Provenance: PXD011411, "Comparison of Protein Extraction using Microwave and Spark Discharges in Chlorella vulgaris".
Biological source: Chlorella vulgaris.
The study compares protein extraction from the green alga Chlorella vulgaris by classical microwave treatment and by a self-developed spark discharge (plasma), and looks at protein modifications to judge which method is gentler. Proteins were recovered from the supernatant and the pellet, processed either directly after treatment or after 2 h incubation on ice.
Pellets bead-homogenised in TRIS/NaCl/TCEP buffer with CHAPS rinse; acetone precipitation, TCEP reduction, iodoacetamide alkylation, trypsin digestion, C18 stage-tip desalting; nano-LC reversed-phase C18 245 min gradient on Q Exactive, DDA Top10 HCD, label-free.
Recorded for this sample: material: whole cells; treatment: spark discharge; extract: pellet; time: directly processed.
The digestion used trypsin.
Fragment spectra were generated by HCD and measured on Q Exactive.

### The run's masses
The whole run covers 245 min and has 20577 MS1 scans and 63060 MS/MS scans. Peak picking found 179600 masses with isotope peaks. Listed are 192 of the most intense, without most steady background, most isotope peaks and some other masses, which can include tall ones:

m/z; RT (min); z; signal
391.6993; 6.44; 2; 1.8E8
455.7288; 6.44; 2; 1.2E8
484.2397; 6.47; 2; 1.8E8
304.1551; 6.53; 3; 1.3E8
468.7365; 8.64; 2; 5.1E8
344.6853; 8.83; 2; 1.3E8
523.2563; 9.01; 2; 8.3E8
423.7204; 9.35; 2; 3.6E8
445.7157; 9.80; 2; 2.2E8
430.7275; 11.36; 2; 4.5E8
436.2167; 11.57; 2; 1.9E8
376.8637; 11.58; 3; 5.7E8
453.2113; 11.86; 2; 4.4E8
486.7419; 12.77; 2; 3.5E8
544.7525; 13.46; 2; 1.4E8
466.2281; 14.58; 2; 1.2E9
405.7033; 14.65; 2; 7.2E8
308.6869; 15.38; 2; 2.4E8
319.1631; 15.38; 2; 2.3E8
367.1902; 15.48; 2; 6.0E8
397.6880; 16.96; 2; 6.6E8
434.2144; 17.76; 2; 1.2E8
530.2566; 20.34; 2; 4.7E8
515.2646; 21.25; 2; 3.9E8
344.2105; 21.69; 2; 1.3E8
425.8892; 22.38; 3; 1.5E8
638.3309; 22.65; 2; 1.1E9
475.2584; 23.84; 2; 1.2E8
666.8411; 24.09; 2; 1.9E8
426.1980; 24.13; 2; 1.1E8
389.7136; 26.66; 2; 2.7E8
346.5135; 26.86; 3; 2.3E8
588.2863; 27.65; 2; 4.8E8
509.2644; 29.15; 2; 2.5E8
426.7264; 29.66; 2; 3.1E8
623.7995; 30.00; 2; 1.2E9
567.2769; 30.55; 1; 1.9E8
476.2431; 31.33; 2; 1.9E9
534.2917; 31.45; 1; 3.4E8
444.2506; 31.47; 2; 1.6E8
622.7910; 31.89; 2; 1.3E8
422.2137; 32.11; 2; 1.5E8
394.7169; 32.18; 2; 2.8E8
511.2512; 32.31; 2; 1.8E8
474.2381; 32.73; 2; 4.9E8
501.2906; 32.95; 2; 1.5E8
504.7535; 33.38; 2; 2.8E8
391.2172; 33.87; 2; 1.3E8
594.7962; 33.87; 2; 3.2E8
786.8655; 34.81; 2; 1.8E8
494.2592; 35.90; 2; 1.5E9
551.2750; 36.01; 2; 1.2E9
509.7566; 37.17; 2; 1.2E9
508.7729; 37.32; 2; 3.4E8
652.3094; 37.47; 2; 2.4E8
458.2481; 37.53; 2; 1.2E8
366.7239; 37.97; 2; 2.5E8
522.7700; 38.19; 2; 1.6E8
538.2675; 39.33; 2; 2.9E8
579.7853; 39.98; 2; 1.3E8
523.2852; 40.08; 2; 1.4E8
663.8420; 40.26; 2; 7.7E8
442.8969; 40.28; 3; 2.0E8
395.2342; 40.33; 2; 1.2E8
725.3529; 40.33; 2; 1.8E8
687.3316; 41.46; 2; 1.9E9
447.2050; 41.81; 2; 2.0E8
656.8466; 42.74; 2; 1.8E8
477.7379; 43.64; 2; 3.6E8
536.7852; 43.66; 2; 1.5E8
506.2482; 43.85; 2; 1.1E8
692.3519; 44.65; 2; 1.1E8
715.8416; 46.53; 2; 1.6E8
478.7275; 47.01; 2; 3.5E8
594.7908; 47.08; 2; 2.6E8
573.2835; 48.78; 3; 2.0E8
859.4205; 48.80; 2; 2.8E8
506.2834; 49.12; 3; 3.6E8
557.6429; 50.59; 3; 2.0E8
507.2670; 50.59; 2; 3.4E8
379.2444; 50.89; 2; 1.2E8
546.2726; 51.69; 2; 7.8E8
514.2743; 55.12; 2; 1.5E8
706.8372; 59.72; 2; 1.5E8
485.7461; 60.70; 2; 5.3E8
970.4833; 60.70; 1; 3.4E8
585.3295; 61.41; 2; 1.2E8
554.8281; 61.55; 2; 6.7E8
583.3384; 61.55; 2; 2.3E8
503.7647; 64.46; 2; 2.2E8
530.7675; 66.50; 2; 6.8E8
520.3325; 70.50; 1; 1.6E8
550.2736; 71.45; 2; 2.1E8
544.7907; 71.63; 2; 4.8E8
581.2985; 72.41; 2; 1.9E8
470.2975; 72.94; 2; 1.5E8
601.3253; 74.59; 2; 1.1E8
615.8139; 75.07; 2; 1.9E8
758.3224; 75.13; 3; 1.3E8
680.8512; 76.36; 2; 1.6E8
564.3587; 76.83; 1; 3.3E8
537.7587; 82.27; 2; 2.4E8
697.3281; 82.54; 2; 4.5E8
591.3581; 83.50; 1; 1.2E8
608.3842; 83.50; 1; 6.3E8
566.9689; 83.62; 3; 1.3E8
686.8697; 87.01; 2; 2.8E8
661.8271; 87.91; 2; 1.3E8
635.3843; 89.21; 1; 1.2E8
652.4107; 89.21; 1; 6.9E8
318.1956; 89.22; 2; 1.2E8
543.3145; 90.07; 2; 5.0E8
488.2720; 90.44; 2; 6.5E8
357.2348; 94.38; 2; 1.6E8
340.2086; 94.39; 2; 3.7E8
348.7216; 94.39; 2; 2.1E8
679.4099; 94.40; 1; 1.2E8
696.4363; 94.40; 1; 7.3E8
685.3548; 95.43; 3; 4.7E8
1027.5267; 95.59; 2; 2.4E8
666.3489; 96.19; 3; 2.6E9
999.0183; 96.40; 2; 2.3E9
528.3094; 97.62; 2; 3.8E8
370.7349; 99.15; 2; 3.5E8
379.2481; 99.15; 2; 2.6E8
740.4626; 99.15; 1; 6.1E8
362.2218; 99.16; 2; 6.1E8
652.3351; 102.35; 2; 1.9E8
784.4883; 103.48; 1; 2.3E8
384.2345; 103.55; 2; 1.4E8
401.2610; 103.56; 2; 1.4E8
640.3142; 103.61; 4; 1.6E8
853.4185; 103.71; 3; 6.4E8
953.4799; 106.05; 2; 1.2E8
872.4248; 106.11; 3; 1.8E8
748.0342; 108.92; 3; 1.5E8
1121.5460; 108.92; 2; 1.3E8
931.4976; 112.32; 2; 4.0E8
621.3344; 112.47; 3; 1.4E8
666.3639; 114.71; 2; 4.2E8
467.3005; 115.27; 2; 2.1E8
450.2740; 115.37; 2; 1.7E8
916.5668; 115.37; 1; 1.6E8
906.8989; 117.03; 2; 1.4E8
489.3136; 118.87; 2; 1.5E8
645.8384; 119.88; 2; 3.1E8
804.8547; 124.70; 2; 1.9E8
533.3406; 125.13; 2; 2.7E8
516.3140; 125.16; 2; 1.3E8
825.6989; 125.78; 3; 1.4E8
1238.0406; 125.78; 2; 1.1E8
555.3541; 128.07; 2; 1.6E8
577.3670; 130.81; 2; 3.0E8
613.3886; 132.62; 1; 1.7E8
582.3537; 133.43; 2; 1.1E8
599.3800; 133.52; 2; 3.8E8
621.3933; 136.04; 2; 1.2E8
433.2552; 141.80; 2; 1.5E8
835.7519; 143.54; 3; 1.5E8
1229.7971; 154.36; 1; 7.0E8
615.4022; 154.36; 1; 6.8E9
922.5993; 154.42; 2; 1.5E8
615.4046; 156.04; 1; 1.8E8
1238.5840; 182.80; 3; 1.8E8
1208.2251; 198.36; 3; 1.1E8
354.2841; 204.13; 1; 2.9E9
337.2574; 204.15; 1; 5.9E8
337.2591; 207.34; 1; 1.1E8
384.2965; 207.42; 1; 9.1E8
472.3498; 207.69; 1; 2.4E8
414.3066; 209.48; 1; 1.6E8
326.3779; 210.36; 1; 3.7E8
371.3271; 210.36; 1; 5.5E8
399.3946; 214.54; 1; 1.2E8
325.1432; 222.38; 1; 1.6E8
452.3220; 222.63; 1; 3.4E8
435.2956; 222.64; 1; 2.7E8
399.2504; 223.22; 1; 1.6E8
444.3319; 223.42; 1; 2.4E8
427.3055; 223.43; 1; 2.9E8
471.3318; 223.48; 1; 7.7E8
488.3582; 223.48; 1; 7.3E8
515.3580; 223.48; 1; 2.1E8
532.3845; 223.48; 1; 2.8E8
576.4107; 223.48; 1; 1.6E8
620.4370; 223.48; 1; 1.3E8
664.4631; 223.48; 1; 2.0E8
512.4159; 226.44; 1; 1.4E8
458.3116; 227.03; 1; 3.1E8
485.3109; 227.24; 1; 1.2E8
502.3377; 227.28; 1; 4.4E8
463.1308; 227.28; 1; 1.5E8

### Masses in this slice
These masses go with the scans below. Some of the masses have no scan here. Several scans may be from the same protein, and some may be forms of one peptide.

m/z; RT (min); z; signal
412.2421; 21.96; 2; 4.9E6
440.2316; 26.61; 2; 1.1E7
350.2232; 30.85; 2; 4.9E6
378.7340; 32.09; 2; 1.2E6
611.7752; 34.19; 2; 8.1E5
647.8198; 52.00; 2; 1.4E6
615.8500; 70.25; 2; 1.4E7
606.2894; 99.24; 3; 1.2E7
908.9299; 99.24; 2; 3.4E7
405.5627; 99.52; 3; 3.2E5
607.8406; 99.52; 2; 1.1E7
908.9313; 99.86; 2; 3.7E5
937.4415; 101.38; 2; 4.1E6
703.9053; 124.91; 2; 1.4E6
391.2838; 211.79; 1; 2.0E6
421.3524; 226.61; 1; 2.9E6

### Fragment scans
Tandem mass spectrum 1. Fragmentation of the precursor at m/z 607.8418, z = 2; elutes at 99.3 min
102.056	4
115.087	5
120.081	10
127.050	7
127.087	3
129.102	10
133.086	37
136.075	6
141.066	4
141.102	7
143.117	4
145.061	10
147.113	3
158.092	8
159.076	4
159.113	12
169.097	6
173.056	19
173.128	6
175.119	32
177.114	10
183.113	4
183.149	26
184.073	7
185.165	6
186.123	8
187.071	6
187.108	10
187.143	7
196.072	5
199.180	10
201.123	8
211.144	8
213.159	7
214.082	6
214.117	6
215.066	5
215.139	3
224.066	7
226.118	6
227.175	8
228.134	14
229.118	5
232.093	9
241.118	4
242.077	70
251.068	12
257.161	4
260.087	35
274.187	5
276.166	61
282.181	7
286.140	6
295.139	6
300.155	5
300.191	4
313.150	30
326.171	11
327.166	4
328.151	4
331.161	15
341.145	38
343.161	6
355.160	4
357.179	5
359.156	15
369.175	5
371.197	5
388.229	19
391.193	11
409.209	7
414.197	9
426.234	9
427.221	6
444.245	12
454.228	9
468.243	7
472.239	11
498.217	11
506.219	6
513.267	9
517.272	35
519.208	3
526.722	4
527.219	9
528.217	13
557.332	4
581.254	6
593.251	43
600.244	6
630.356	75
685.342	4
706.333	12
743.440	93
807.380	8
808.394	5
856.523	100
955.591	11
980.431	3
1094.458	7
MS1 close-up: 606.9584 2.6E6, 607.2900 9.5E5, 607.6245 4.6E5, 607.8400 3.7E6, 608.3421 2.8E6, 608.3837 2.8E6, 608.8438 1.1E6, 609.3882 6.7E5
What each peak is:
856.523	y7
743.440	y6
630.356	y5
242.077	b3-H2O
341.145	b4-H2O
517.272	y4
260.087	b3
175.119	y1
388.229	y3
173.056	b2
331.161	a4
359.156	b4
444.245	a5
159.113	internal SV-CO
472.239	b5
955.591	y8
199.180	internal LL-CO
145.061	a2
187.108	internal SV
454.228	b5-H2O
232.093	a3
227.175	internal LL
158.092	y1-NH3
186.123	internal NV-CO
282.181	internal SVL-H2O
213.159	internal VL
185.165	internal VL-CO
214.117	internal NV
343.161	internal ENV
169.097	internal SV-H2O
357.179	internal LEN
274.187	y2
257.161	y2-NH3
102.056	E immonium
300.191	internal SVL
First choice: N[Deamidated]GSVLLLENVR (very high)

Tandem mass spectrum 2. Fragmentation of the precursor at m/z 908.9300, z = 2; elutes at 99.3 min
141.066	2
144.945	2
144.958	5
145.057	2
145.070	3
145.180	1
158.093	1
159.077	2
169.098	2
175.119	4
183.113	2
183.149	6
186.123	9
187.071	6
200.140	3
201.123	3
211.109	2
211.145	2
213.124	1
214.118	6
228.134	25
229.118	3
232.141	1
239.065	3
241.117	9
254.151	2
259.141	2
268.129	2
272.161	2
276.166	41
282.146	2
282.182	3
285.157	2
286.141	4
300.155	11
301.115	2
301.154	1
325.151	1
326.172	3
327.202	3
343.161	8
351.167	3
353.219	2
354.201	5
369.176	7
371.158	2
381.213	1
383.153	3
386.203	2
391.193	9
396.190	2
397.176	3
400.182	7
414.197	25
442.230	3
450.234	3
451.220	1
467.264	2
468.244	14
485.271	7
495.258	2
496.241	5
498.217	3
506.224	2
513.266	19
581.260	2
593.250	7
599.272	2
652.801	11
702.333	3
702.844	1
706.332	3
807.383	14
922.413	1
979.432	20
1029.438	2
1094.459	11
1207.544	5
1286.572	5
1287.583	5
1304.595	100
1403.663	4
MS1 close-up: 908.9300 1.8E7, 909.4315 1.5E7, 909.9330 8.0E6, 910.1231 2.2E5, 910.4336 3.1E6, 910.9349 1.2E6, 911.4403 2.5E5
What each peak is:
1304.595	y12
276.166	y2
414.197	b4
228.134	internal LN
979.432	y9
513.266	b5
807.383	y7
300.155	b3
1094.459	y10
652.801	y12++
391.193	y3
186.123	internal NV-CO
343.161	internal DLN
485.271	a5
593.250	y5
187.071	b2
214.118	internal NV
183.149	internal PL-CO
496.241	b5-NH3
1207.544	y11
286.141	internal LDG
175.119	y1
1403.663	y13
201.123	internal IS
326.172	internal PLD
706.332	y6
327.202	internal LNV
229.118	internal DL
498.217	internal PLDGD
200.140	internal LN-CO
442.230	internal DLNV
397.176	b4-NH3
702.333	y13++
386.203	a4
396.190	b4-H2O
211.145	internal PL
159.077	a2
506.224	y4
272.161	a3
495.258	b5-H2O
282.146	b3-H2O
259.141	y2-NH3
183.113	internal IS-H2O
922.413	y8
158.093	y1-NH3
First choice: ADLNVPLDGDTISDDTR (very high)

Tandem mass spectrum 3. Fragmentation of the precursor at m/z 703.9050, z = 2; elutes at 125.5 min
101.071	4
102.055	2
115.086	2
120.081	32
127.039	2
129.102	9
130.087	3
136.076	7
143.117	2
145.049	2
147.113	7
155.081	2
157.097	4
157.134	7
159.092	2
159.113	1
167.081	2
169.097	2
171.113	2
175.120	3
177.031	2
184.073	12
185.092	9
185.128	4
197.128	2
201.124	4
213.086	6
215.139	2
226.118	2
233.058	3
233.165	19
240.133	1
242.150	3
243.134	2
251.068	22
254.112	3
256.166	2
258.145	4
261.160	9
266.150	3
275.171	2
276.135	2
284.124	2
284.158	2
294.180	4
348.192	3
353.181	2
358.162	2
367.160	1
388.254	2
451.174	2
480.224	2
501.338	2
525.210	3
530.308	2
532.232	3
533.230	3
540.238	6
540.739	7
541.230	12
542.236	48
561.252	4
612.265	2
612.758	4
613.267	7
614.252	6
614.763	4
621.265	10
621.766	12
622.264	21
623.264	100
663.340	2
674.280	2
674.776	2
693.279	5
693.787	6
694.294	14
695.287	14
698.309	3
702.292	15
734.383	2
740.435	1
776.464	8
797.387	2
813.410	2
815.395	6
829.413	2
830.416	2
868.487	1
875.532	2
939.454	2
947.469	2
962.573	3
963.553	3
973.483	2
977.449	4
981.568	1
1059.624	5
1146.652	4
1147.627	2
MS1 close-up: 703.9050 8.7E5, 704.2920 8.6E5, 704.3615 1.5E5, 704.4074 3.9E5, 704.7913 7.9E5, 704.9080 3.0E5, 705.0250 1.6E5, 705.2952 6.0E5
What each peak is:
120.081	F immonium
233.165	a2
129.102	y1-H2O
261.160	b2
776.464	y7
147.113	y1
1059.624	y10
101.071	Q immonium
1146.652	y11
258.145	y2-NH3
962.573	y9
130.087	y1-NH3
348.192	b3
530.308	y10++
275.171	y2
875.532	y8
501.338	y4
388.254	y3
First choice: FLSPSVAGFLLQK (very high)

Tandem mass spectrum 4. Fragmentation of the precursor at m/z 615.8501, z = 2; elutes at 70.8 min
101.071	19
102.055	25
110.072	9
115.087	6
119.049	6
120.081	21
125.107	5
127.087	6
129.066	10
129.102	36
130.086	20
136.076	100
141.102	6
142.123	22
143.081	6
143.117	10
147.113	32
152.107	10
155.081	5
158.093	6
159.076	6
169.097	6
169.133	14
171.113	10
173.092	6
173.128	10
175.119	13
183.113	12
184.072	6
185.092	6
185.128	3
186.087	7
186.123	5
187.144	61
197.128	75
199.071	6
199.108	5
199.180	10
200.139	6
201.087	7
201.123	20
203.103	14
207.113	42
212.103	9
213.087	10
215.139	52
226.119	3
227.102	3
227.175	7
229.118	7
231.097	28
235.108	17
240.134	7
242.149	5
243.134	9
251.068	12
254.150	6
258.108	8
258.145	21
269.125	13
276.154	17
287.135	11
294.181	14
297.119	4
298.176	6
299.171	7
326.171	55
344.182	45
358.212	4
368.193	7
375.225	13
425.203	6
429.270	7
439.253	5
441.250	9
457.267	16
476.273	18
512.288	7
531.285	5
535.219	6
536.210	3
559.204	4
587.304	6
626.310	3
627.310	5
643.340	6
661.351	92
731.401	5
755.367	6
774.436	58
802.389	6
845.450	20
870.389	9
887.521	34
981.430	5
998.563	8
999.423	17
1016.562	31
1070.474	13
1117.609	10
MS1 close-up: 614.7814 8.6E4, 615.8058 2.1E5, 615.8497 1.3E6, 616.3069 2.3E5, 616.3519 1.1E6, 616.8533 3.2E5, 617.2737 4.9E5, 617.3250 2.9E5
What each peak is:
661.351	y6
197.128	b2-H2O
187.144	a2
774.436	y7
326.171	b3-H2O
215.139	b2
344.182	b3
129.102	y1-H2O
887.521	y8
147.113	y1
1016.562	y9
231.097	internal TE
102.055	E immonium
258.145	y2-H2O
201.123	internal TV
130.086	y1-NH3
101.071	Q immonium
476.273	y4
276.154	y2
457.267	b4
203.103	internal TE-CO
375.225	y3
269.125	internal GQT-H2O
183.113	internal TV-H2O
287.135	internal GQT
199.180	internal LL-CO
213.087	internal TE-H2O
171.113	internal LG
1117.609	y10
143.117	internal LG-CO
173.128	internal TV-CO
243.134	internal EL
299.171	internal LGQ
429.270	a4
227.175	internal LL
229.118	internal VE
186.087	internal GQ
643.340	y6-H2O
158.093	internal GQ-CO
587.304	y5-NH3
439.253	b4-H2O
First choice: LTELLGQTVEK (very high)

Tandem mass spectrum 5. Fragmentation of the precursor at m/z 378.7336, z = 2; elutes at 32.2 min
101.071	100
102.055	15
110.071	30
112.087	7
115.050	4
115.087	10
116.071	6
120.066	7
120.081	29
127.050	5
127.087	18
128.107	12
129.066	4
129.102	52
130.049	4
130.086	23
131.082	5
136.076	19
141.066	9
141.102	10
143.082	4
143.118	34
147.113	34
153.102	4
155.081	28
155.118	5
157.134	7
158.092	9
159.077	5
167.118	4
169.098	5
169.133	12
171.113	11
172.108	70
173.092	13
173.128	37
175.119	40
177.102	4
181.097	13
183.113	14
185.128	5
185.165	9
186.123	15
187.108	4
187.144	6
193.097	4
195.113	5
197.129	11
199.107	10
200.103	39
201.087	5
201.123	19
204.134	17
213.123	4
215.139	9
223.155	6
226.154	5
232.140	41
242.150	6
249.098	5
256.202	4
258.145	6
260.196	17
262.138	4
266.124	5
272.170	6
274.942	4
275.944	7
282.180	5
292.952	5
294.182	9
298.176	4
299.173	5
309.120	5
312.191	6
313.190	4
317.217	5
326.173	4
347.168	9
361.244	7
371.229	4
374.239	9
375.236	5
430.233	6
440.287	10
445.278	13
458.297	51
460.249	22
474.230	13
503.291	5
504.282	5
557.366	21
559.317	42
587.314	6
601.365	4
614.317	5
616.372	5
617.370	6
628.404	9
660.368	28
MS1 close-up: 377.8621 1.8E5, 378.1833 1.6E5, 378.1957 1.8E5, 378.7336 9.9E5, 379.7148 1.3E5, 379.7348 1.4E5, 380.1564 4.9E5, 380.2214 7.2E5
What each peak is:
101.071	a1
172.108	a2
129.102	y1-H2O
458.297	y4
200.103	b2
147.113	y1
130.086	y1-NH3
557.366	y5
260.196	y2
440.287	y4-H2O
294.182	internal PTL-H2O
628.404	y6
361.244	y3
312.191	internal PTL
299.173	b3
298.176	internal VPT
129.066	b1
First choice: [Carbamidomethyl]-AAVPTLK (high)

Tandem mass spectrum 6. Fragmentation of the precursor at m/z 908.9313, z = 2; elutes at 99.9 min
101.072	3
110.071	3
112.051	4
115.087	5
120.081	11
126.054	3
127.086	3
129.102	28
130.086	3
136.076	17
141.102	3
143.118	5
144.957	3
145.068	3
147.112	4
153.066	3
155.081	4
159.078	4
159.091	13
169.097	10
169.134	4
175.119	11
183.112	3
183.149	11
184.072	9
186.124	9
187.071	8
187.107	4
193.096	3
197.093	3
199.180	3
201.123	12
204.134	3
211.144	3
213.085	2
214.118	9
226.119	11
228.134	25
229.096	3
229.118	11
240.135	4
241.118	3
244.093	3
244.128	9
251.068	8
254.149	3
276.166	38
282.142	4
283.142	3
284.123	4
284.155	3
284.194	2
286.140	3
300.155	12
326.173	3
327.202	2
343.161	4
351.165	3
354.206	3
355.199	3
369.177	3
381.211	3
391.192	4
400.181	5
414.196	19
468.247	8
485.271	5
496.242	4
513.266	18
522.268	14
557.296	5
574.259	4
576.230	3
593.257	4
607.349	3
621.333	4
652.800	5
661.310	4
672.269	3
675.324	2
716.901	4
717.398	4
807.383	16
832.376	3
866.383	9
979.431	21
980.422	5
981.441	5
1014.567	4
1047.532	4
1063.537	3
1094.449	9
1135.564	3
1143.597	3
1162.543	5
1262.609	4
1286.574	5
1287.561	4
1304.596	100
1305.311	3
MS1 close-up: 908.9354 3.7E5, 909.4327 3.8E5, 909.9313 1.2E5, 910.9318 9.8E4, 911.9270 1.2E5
Same precursor as scan 2. Shared peaks include scan 2's y2, y3, y5, y7, y9, y10, y12 and y12++.
What each peak is:
1304.596	y12
276.166	y2
979.431	y9
414.196	b4
513.266	b5
807.383	y7
300.155	b3
175.119	y1
1094.449	y10
187.071	b2
485.271	a5
652.800	y12++
1286.574	y12-H2O
593.257	y5
391.192	y3
282.142	b3-H2O
1287.561	y12-NH3
496.242	b5-NH3
343.161	internal DLN
159.078	a2
326.173	internal PLD
286.140	internal LDG
576.230	y5-NH3
327.202	internal LNV
First choice: ADLNVPLDGDTISDDTR (very high)

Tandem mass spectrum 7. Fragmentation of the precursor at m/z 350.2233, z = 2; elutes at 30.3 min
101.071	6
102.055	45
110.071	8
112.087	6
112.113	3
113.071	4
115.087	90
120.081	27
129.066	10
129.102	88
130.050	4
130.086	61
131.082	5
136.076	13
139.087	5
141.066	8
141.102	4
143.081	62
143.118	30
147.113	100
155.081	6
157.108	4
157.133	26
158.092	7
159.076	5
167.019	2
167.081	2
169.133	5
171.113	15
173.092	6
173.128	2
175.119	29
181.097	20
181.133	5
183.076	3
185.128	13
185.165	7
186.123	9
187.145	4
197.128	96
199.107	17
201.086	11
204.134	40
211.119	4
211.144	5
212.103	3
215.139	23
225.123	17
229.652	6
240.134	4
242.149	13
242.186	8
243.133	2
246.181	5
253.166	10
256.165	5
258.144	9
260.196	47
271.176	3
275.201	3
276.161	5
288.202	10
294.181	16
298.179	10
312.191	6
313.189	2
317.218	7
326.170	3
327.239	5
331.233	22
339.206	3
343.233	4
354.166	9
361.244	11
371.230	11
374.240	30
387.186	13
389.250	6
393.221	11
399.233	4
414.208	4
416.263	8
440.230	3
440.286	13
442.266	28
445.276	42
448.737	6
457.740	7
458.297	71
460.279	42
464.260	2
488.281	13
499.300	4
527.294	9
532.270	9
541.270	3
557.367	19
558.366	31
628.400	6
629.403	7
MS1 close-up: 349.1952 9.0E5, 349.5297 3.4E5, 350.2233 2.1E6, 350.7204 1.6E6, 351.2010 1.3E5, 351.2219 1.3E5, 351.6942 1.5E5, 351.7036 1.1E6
Relative to scan 5, the neutral mass is about 57.02 Da lighter. Recurring here: scan 5's y1, y2, y3, y4, y5 and y6. Moved by the same mass: scan 5's b2 to 143.081, b3 to 242.149.
What each peak is:
147.113	y1
115.087	a2
129.102	y1-H2O
458.297	y4
143.081	b2
130.086	y1-NH3
260.196	y2
557.367	y5
294.181	internal PTL-H2O
242.149	b3
440.286	y4-H2O
361.244	y3
242.186	y2-H2O
312.191	internal PTL
628.400	y6
229.652	y4++
343.233	y3-H2O
339.206	b4
First choice: AAVPTLK (very high)

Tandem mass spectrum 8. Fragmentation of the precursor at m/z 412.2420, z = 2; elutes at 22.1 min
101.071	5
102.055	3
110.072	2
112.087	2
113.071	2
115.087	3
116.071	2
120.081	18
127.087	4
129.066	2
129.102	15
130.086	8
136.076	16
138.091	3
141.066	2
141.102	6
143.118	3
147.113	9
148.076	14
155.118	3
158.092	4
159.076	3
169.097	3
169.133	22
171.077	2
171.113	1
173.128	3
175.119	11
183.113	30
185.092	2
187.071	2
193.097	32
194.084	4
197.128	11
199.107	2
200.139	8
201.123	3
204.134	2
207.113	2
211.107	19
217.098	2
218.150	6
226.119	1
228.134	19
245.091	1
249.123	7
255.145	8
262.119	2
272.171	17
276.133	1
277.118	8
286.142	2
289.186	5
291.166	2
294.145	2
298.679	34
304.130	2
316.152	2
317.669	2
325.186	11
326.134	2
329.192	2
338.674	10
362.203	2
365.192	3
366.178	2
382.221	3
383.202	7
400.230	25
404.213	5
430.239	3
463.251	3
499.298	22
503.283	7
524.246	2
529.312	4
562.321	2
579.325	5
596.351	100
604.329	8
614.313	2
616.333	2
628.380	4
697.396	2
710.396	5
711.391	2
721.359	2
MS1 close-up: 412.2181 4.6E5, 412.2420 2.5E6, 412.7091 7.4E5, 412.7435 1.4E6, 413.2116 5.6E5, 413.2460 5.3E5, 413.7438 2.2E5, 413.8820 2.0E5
What each peak is:
596.351	y5
298.679	y5++
400.230	y3
499.298	y4
169.133	internal PV-CO
211.107	b2-NH3
228.134	b2
272.171	y2
175.119	y1
325.186	b3
197.128	internal PV
255.145	y2-NH3
200.139	a2
383.202	y3-NH3
101.071	Q immonium
710.396	y6
579.325	y5-NH3
158.092	y1-NH3
382.221	y3-H2O
112.087	R-NH3 immonium
226.119	internal QP
First choice: LNPVQPR (very high)

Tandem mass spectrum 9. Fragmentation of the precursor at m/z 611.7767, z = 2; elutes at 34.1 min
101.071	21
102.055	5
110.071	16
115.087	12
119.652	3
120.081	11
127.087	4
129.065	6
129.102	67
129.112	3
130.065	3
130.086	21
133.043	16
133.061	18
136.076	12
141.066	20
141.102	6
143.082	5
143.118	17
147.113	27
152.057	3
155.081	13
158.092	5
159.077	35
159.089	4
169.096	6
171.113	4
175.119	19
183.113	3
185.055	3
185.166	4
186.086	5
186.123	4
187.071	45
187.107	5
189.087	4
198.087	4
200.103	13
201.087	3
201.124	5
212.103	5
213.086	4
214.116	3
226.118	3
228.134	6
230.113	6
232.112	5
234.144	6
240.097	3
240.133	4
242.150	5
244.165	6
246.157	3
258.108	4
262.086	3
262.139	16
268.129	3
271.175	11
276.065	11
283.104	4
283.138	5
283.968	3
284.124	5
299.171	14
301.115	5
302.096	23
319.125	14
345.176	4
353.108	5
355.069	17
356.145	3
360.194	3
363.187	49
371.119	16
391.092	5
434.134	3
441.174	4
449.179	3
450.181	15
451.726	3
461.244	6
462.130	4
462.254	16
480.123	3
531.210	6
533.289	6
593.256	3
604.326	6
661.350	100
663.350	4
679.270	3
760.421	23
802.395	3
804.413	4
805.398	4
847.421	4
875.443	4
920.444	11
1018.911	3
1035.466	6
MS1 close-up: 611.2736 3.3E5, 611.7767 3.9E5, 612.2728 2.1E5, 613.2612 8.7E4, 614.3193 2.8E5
What each peak is:
661.350	y7
129.102	y1-H2O
363.187	y3
187.071	b2
159.077	a2
147.113	y1
760.421	y8
302.096	b3
130.086	y1-NH3
262.139	y2
462.254	y4
133.043	C(cam) immonium
299.171	internal VGAA
200.103	internal GAA
920.444	y9
533.289	y5
1035.466	y10
228.134	internal VGA
604.326	y6
242.150	internal AAV
391.092	internal DDC[Carbamidomethyl]
462.130	b4
345.176	y3-H2O
434.134	a4
451.726	y9-H2O++
First choice: ADDC[Carbamidomethyl]VGAAVTDK picked at isotope +1 (very high)

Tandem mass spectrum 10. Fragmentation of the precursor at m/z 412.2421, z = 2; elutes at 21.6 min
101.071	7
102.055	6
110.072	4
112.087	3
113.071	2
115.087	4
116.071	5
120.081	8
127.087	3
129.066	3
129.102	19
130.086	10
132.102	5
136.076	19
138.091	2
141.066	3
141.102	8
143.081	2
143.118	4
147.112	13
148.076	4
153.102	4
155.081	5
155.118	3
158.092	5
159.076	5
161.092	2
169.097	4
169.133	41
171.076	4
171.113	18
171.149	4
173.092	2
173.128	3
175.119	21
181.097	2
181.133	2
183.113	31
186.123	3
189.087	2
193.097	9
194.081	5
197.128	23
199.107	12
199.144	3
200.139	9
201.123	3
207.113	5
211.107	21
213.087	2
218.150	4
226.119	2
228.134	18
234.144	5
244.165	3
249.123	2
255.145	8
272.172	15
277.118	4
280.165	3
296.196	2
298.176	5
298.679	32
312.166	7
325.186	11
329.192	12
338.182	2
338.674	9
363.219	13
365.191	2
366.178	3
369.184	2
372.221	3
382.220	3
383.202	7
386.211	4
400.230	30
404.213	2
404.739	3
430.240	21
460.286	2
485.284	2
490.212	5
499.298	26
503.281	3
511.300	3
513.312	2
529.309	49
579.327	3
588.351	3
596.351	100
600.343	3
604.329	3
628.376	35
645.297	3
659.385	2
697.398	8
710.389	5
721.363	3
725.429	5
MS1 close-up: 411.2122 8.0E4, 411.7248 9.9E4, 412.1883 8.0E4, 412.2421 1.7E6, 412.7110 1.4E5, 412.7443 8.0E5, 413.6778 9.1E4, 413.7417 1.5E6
Same precursor as scan 8. Recurring here: that scan's b3, y1, y2, y3, y4, y5, y5++ and y6.
What each peak is:
596.351	y5
298.679	y5++
400.230	y3
499.298	y4
175.119	y1
211.107	b2-NH3
228.134	b2
272.172	y2
325.186	b3
200.139	a2
255.145	y2-NH3
101.071	Q immonium
383.202	y3-NH3
158.092	y1-NH3
710.389	y6
579.327	y5-NH3
382.220	y3-H2O
112.087	R-NH3 immonium
First choice: LNPVQPR (very high)

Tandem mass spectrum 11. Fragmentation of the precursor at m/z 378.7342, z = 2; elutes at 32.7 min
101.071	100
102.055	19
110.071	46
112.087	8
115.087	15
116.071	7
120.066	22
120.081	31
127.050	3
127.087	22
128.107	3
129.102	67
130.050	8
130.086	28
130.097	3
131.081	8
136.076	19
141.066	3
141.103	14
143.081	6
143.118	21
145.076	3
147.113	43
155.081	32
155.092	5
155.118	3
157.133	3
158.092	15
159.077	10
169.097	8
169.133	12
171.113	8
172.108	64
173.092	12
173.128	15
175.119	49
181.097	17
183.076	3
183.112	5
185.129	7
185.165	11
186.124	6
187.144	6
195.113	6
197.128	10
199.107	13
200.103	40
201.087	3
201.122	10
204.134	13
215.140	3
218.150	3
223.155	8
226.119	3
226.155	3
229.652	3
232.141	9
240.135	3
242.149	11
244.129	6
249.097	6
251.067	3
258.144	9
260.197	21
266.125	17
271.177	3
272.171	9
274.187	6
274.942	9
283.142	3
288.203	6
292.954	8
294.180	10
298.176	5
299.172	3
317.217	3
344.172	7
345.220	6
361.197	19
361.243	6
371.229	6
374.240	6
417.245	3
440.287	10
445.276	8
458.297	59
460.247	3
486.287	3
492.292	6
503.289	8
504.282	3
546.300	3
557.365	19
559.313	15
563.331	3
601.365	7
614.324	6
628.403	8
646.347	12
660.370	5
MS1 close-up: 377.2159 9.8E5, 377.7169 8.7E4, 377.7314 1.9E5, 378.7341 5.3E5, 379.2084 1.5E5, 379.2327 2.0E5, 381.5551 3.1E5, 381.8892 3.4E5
Same precursor as scan 5. Recurring here: scan 5's b2, b3, y1, y2, y3, y4, y5 and y6.
What each peak is:
101.071	a1
129.102	y1-H2O
172.108	a2
458.297	y4
147.113	y1
200.103	b2
130.086	y1-NH3
260.197	y2
557.365	y5
440.287	y4-H2O
628.403	y6
361.243	y3
298.176	internal VPT
271.177	a3
299.172	b3
229.652	y4++
First choice: [Carbamidomethyl]-AAVPTLK (high)

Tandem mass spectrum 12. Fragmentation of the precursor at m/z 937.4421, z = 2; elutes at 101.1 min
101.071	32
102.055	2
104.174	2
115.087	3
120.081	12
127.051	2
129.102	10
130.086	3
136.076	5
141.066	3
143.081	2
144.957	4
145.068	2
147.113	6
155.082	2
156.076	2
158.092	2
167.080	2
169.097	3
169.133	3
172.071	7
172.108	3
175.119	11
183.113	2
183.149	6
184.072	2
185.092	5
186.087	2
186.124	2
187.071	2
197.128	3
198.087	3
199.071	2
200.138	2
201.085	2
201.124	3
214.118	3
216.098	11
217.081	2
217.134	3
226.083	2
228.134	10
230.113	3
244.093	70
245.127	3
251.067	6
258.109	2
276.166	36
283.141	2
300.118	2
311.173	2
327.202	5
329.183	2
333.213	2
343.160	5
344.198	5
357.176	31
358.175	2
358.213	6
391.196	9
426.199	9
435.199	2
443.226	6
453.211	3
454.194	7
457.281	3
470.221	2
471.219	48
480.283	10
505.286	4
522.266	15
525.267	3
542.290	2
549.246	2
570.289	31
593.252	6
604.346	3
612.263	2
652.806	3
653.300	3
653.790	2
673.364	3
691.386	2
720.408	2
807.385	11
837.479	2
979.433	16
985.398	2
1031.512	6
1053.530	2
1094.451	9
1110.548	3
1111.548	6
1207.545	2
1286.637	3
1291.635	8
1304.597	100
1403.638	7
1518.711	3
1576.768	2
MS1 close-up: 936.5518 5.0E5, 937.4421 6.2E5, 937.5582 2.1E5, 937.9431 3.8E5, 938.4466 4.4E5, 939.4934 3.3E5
Relative to scan 6, this peptide measures about 57.02 Da heavier. The peaks in common include scan 6's y2, y3, y5, y7, y9, y10, y12 and y12++. Moved by the same mass: scan 6's b2 to 244.093, b3 to 357.176, b4 to 471.219, b5 to 570.289.
What each peak is:
1304.597	y12
244.093	b2
471.219	b4
276.166	y2
101.071	a1
570.289	b5
357.176	b3
979.433	y9
216.098	a2
175.119	y1
807.385	y7
228.134	internal LN
391.196	y3
1094.451	y10
454.194	b4-NH3
443.226	a4
593.252	y5
327.202	internal LNV
343.160	internal DLN
652.806	y12++
197.128	internal VP
169.133	internal VP-CO
214.118	internal NV
453.211	b4-H2O
201.124	internal IS
329.183	a3
226.083	b2-H2O
186.124	internal NV-CO
311.173	internal NVP
1207.545	y11
183.113	internal IS-H2O
199.071	internal DT-H2O
200.138	internal LN-CO
542.290	a5
217.081	internal DT
158.092	y1-NH3
First choice: [Carbamidomethyl]-ADLNVPLDGDTISDDTR (moderate)

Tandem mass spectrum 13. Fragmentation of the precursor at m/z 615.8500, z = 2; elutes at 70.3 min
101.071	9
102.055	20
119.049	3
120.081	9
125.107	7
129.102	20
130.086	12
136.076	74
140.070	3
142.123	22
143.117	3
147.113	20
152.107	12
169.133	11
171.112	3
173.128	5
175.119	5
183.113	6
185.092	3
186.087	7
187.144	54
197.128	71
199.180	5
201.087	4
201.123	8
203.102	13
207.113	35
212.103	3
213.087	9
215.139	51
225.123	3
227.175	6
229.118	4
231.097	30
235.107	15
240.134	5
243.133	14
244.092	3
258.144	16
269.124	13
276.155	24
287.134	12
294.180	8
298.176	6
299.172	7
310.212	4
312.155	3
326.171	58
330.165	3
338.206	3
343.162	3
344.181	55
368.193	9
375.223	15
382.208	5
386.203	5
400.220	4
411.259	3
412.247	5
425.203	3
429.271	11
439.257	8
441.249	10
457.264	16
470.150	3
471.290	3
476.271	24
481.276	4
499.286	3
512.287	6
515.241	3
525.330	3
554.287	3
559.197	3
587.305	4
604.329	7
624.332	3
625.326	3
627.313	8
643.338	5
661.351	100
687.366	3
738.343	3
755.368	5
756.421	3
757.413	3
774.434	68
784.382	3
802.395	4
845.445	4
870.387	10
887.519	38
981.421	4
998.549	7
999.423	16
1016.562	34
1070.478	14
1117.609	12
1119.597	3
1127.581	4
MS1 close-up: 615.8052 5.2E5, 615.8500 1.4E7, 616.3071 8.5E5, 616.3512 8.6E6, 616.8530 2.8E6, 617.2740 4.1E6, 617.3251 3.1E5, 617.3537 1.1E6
The same precursor as scan 4. The peaks in common include scan 4's y2, y3, y4, y6, y7, y8, y9 and y10.
What each peak is:
661.351	y6
197.128	b2-H2O
774.434	y7
326.171	b3-H2O
344.181	b3
187.144	a2
215.139	b2
887.519	y8
1016.562	y9
231.097	internal TE
476.271	y4
276.155	y2
147.113	y1
102.055	E immonium
129.102	y1-H2O
457.264	b4
258.144	y2-H2O
375.223	y3
243.133	internal EL
269.124	internal GQT-H2O
203.102	internal TE-CO
1117.609	y10
287.134	internal GQT
130.086	y1-NH3
429.271	a4
213.087	internal TE-H2O
101.071	Q immonium
201.123	internal TV
439.257	b4-H2O
998.549	y9-H2O
604.329	y5
186.087	internal GQ
299.172	internal LGQ
227.175	internal LL
183.113	internal TV-H2O
643.338	y6-H2O
199.180	internal LL-CO
173.128	internal TV-CO
386.203	internal GQTV
587.305	y5-NH3
229.118	internal VE
400.220	internal LGQT
143.117	internal LG-CO
225.123	internal EL-H2O
171.112	internal LG
312.155	internal TVE-H2O
330.165	internal TVE
756.421	y7-H2O
757.413	y7-NH3
First choice: LTELLGQTVEK (very high)

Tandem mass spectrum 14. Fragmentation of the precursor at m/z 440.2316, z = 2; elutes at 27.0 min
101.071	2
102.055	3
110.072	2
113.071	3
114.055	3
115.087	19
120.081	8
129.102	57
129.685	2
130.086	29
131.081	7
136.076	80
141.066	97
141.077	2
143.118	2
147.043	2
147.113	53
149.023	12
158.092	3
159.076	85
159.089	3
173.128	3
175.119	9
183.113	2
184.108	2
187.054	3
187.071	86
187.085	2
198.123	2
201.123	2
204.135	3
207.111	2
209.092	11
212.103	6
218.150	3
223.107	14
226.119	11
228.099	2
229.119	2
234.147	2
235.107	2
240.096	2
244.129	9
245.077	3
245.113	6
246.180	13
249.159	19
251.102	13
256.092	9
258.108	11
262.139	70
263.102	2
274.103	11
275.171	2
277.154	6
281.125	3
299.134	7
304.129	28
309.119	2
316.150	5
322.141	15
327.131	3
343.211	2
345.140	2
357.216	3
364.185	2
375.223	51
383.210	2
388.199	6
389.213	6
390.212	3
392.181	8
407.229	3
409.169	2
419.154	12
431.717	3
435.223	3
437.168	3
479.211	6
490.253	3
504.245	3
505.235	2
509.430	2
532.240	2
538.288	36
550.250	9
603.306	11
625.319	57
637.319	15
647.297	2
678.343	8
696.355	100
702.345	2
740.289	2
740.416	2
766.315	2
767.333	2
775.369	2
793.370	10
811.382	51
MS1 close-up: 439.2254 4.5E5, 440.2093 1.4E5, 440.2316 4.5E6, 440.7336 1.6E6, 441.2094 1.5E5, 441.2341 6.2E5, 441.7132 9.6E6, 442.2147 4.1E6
What each peak is:
136.076	Y immonium
129.102	y1-H2O
147.113	y1
130.086	y1-NH3
249.159	a2
603.306	y6
277.154	b2
389.213	y4
431.717	parent-NH3++
218.150	y2
504.245	y5
201.123	y2-NH3
275.171	y3
First choice: YLVDNGAK (very high)

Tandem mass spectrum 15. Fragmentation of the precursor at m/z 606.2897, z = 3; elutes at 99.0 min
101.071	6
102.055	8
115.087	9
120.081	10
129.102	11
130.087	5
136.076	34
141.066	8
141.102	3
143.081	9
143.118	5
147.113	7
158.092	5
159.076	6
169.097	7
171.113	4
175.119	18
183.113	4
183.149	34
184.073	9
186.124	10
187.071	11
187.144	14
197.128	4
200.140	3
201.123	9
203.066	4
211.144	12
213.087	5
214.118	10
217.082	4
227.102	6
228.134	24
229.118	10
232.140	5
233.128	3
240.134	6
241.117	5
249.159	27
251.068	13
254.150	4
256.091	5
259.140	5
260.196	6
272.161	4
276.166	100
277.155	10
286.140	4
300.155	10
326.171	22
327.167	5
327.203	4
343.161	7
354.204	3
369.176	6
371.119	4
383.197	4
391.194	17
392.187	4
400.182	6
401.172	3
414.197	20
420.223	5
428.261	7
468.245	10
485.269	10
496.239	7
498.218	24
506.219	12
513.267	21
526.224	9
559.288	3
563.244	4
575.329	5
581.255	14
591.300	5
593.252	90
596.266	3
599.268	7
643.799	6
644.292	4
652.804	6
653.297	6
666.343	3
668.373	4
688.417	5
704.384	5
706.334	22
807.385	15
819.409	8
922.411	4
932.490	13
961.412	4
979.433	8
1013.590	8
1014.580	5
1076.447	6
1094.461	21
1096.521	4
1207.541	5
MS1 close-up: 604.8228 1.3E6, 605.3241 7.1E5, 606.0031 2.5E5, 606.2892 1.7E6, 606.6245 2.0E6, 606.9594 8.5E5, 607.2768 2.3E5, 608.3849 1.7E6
Same neutral mass as scan 6, at another charge. Recurring here: that scan's y1, y2, y3, y5, y7, y9, y10 and y12++.
What each peak is:
276.166	y2
593.252	y5
183.149	internal PL-CO
228.134	internal LN
498.218	internal PLDGD
706.334	y6
326.171	internal PLD
1094.461	y10
513.267	b5
414.197	b4
175.119	y1
391.194	y3
807.385	y7
211.144	internal PL
506.219	y4
187.071	b2
186.124	internal NV-CO
214.118	internal NV
229.118	internal DL
300.155	b3
485.269	a5
201.123	internal IS
979.433	y9
599.268	internal PLDGDT
343.161	internal DLN
496.239	b5-NH3
159.076	a2
652.804	y12++
643.799	y12-H2O++
1076.447	y10-H2O
158.092	y1-NH3
259.140	y2-NH3
1207.541	y11
217.082	internal DT
644.292	y12-NH3++
327.203	internal LNV
183.113	internal IS-H2O
286.140	internal LDG
922.411	y8
272.161	a3
197.128	internal VP
203.066	internal SD
200.140	internal LN-CO
First choice: ADLNVPLDGDTISDDTR (very high)
Apparently also in the isolation window: IYLDISDEIK, charge 2, m/z 604.82; its peaks: y1 147.113, y2 260.196, b2 277.155, y5 591.300, y6 704.384, y7 819.409, y8 932.490

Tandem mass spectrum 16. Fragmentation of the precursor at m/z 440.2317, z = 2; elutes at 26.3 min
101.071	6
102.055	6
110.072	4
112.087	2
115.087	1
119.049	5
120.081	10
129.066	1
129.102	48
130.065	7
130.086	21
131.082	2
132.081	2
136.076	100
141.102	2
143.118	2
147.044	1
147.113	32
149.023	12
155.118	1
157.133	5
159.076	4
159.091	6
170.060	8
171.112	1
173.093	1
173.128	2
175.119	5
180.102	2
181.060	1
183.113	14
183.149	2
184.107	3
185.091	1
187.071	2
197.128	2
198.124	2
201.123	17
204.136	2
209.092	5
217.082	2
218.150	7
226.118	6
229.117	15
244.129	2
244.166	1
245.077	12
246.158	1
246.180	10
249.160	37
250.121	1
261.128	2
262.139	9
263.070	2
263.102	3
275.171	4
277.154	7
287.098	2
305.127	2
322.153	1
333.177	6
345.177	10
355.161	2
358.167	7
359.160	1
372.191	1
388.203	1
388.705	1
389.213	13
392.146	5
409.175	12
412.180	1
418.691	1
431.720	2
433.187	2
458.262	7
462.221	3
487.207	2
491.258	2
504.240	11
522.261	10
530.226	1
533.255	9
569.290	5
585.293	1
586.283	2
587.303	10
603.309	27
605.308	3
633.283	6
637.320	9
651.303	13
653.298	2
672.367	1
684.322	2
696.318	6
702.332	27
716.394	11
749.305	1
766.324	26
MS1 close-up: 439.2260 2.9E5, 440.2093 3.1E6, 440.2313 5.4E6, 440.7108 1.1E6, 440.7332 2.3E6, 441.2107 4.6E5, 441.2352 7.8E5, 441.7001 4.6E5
The same precursor as scan 14. The peaks in common include that scan's b2, y1, y2, y3, y4, y5 and y6.
What each peak is:
136.076	Y immonium
129.102	y1-H2O
249.160	a2
147.113	y1
603.309	y6
130.086	y1-NH3
201.123	y2-NH3
389.213	y4
504.240	y5
716.394	y7
277.154	b2
218.150	y2
275.171	y3
287.098	internal DNG
586.283	y6-NH3
431.720	parent-NH3++
372.191	y4-NH3
585.293	y6-H2O
First choice: YLVDNGAK (very high)
Apparently also in the isolation window: LDELM[Oxidation]DK, charge 2, m/z 440.21; its peaks: b2 229.117, y2 262.139, y3 409.175, y4 522.261, y5 651.303, y6 766.324

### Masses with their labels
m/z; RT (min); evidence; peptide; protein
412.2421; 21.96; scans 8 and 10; LNPVQPR; Phosphoglycerate kinase (A0A9D4TT17)
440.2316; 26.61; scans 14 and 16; YLVDNGAK; Phosphoglycerate kinase (A0A9D4TT17)
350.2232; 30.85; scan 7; AAVPTLK; Phosphoglycerate kinase (A0A9D4TT17)
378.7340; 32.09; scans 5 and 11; [Carbamidomethyl]-AAVPTLK; Phosphoglycerate kinase (A0A9D4TT17)
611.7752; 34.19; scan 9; ADDC[Carbamidomethyl]VGAAVTDK picked at isotope +1; Phosphoglycerate kinase (A0A9D4TT17)
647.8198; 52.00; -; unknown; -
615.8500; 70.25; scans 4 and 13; LTELLGQTVEK; Phosphoglycerate kinase (A0A9D4TT17)
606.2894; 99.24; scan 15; ADLNVPLDGDTISDDTR; Phosphoglycerate kinase (A0A9D4TT17)
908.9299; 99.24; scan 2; ADLNVPLDGDTISDDTR; Phosphoglycerate kinase (A0A9D4TT17)
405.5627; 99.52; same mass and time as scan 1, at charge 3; N[Deamidated]GSVLLLENVR; Phosphoglycerate kinase (A0A9D4TT17)
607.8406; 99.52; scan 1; N[Deamidated]GSVLLLENVR; Phosphoglycerate kinase (A0A9D4TT17)
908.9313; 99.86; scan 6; ADLNVPLDGDTISDDTR; Phosphoglycerate kinase (A0A9D4TT17)
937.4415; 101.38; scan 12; [Carbamidomethyl]-ADLNVPLDGDTISDDTR (uncertain); Phosphoglycerate kinase (A0A9D4TT17), if the peptide is right
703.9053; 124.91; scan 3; FLSPSVAGFLLQK; Phosphoglycerate kinase (A0A9D4TT17)
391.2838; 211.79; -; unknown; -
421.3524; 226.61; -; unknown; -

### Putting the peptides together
- Scans 1, 2, 3, 4, 5, 6, 7, 8, 9, 10, 11, 13, 14, 15 and 16: 8 peptides of Phosphoglycerate kinase (D9Q98_003661, A0A9D4TT17). These scans cover residues 88-104, 107-121, 141-170, 176-186 and 230-242 of its 463 residues. Scan 12 may belong here too.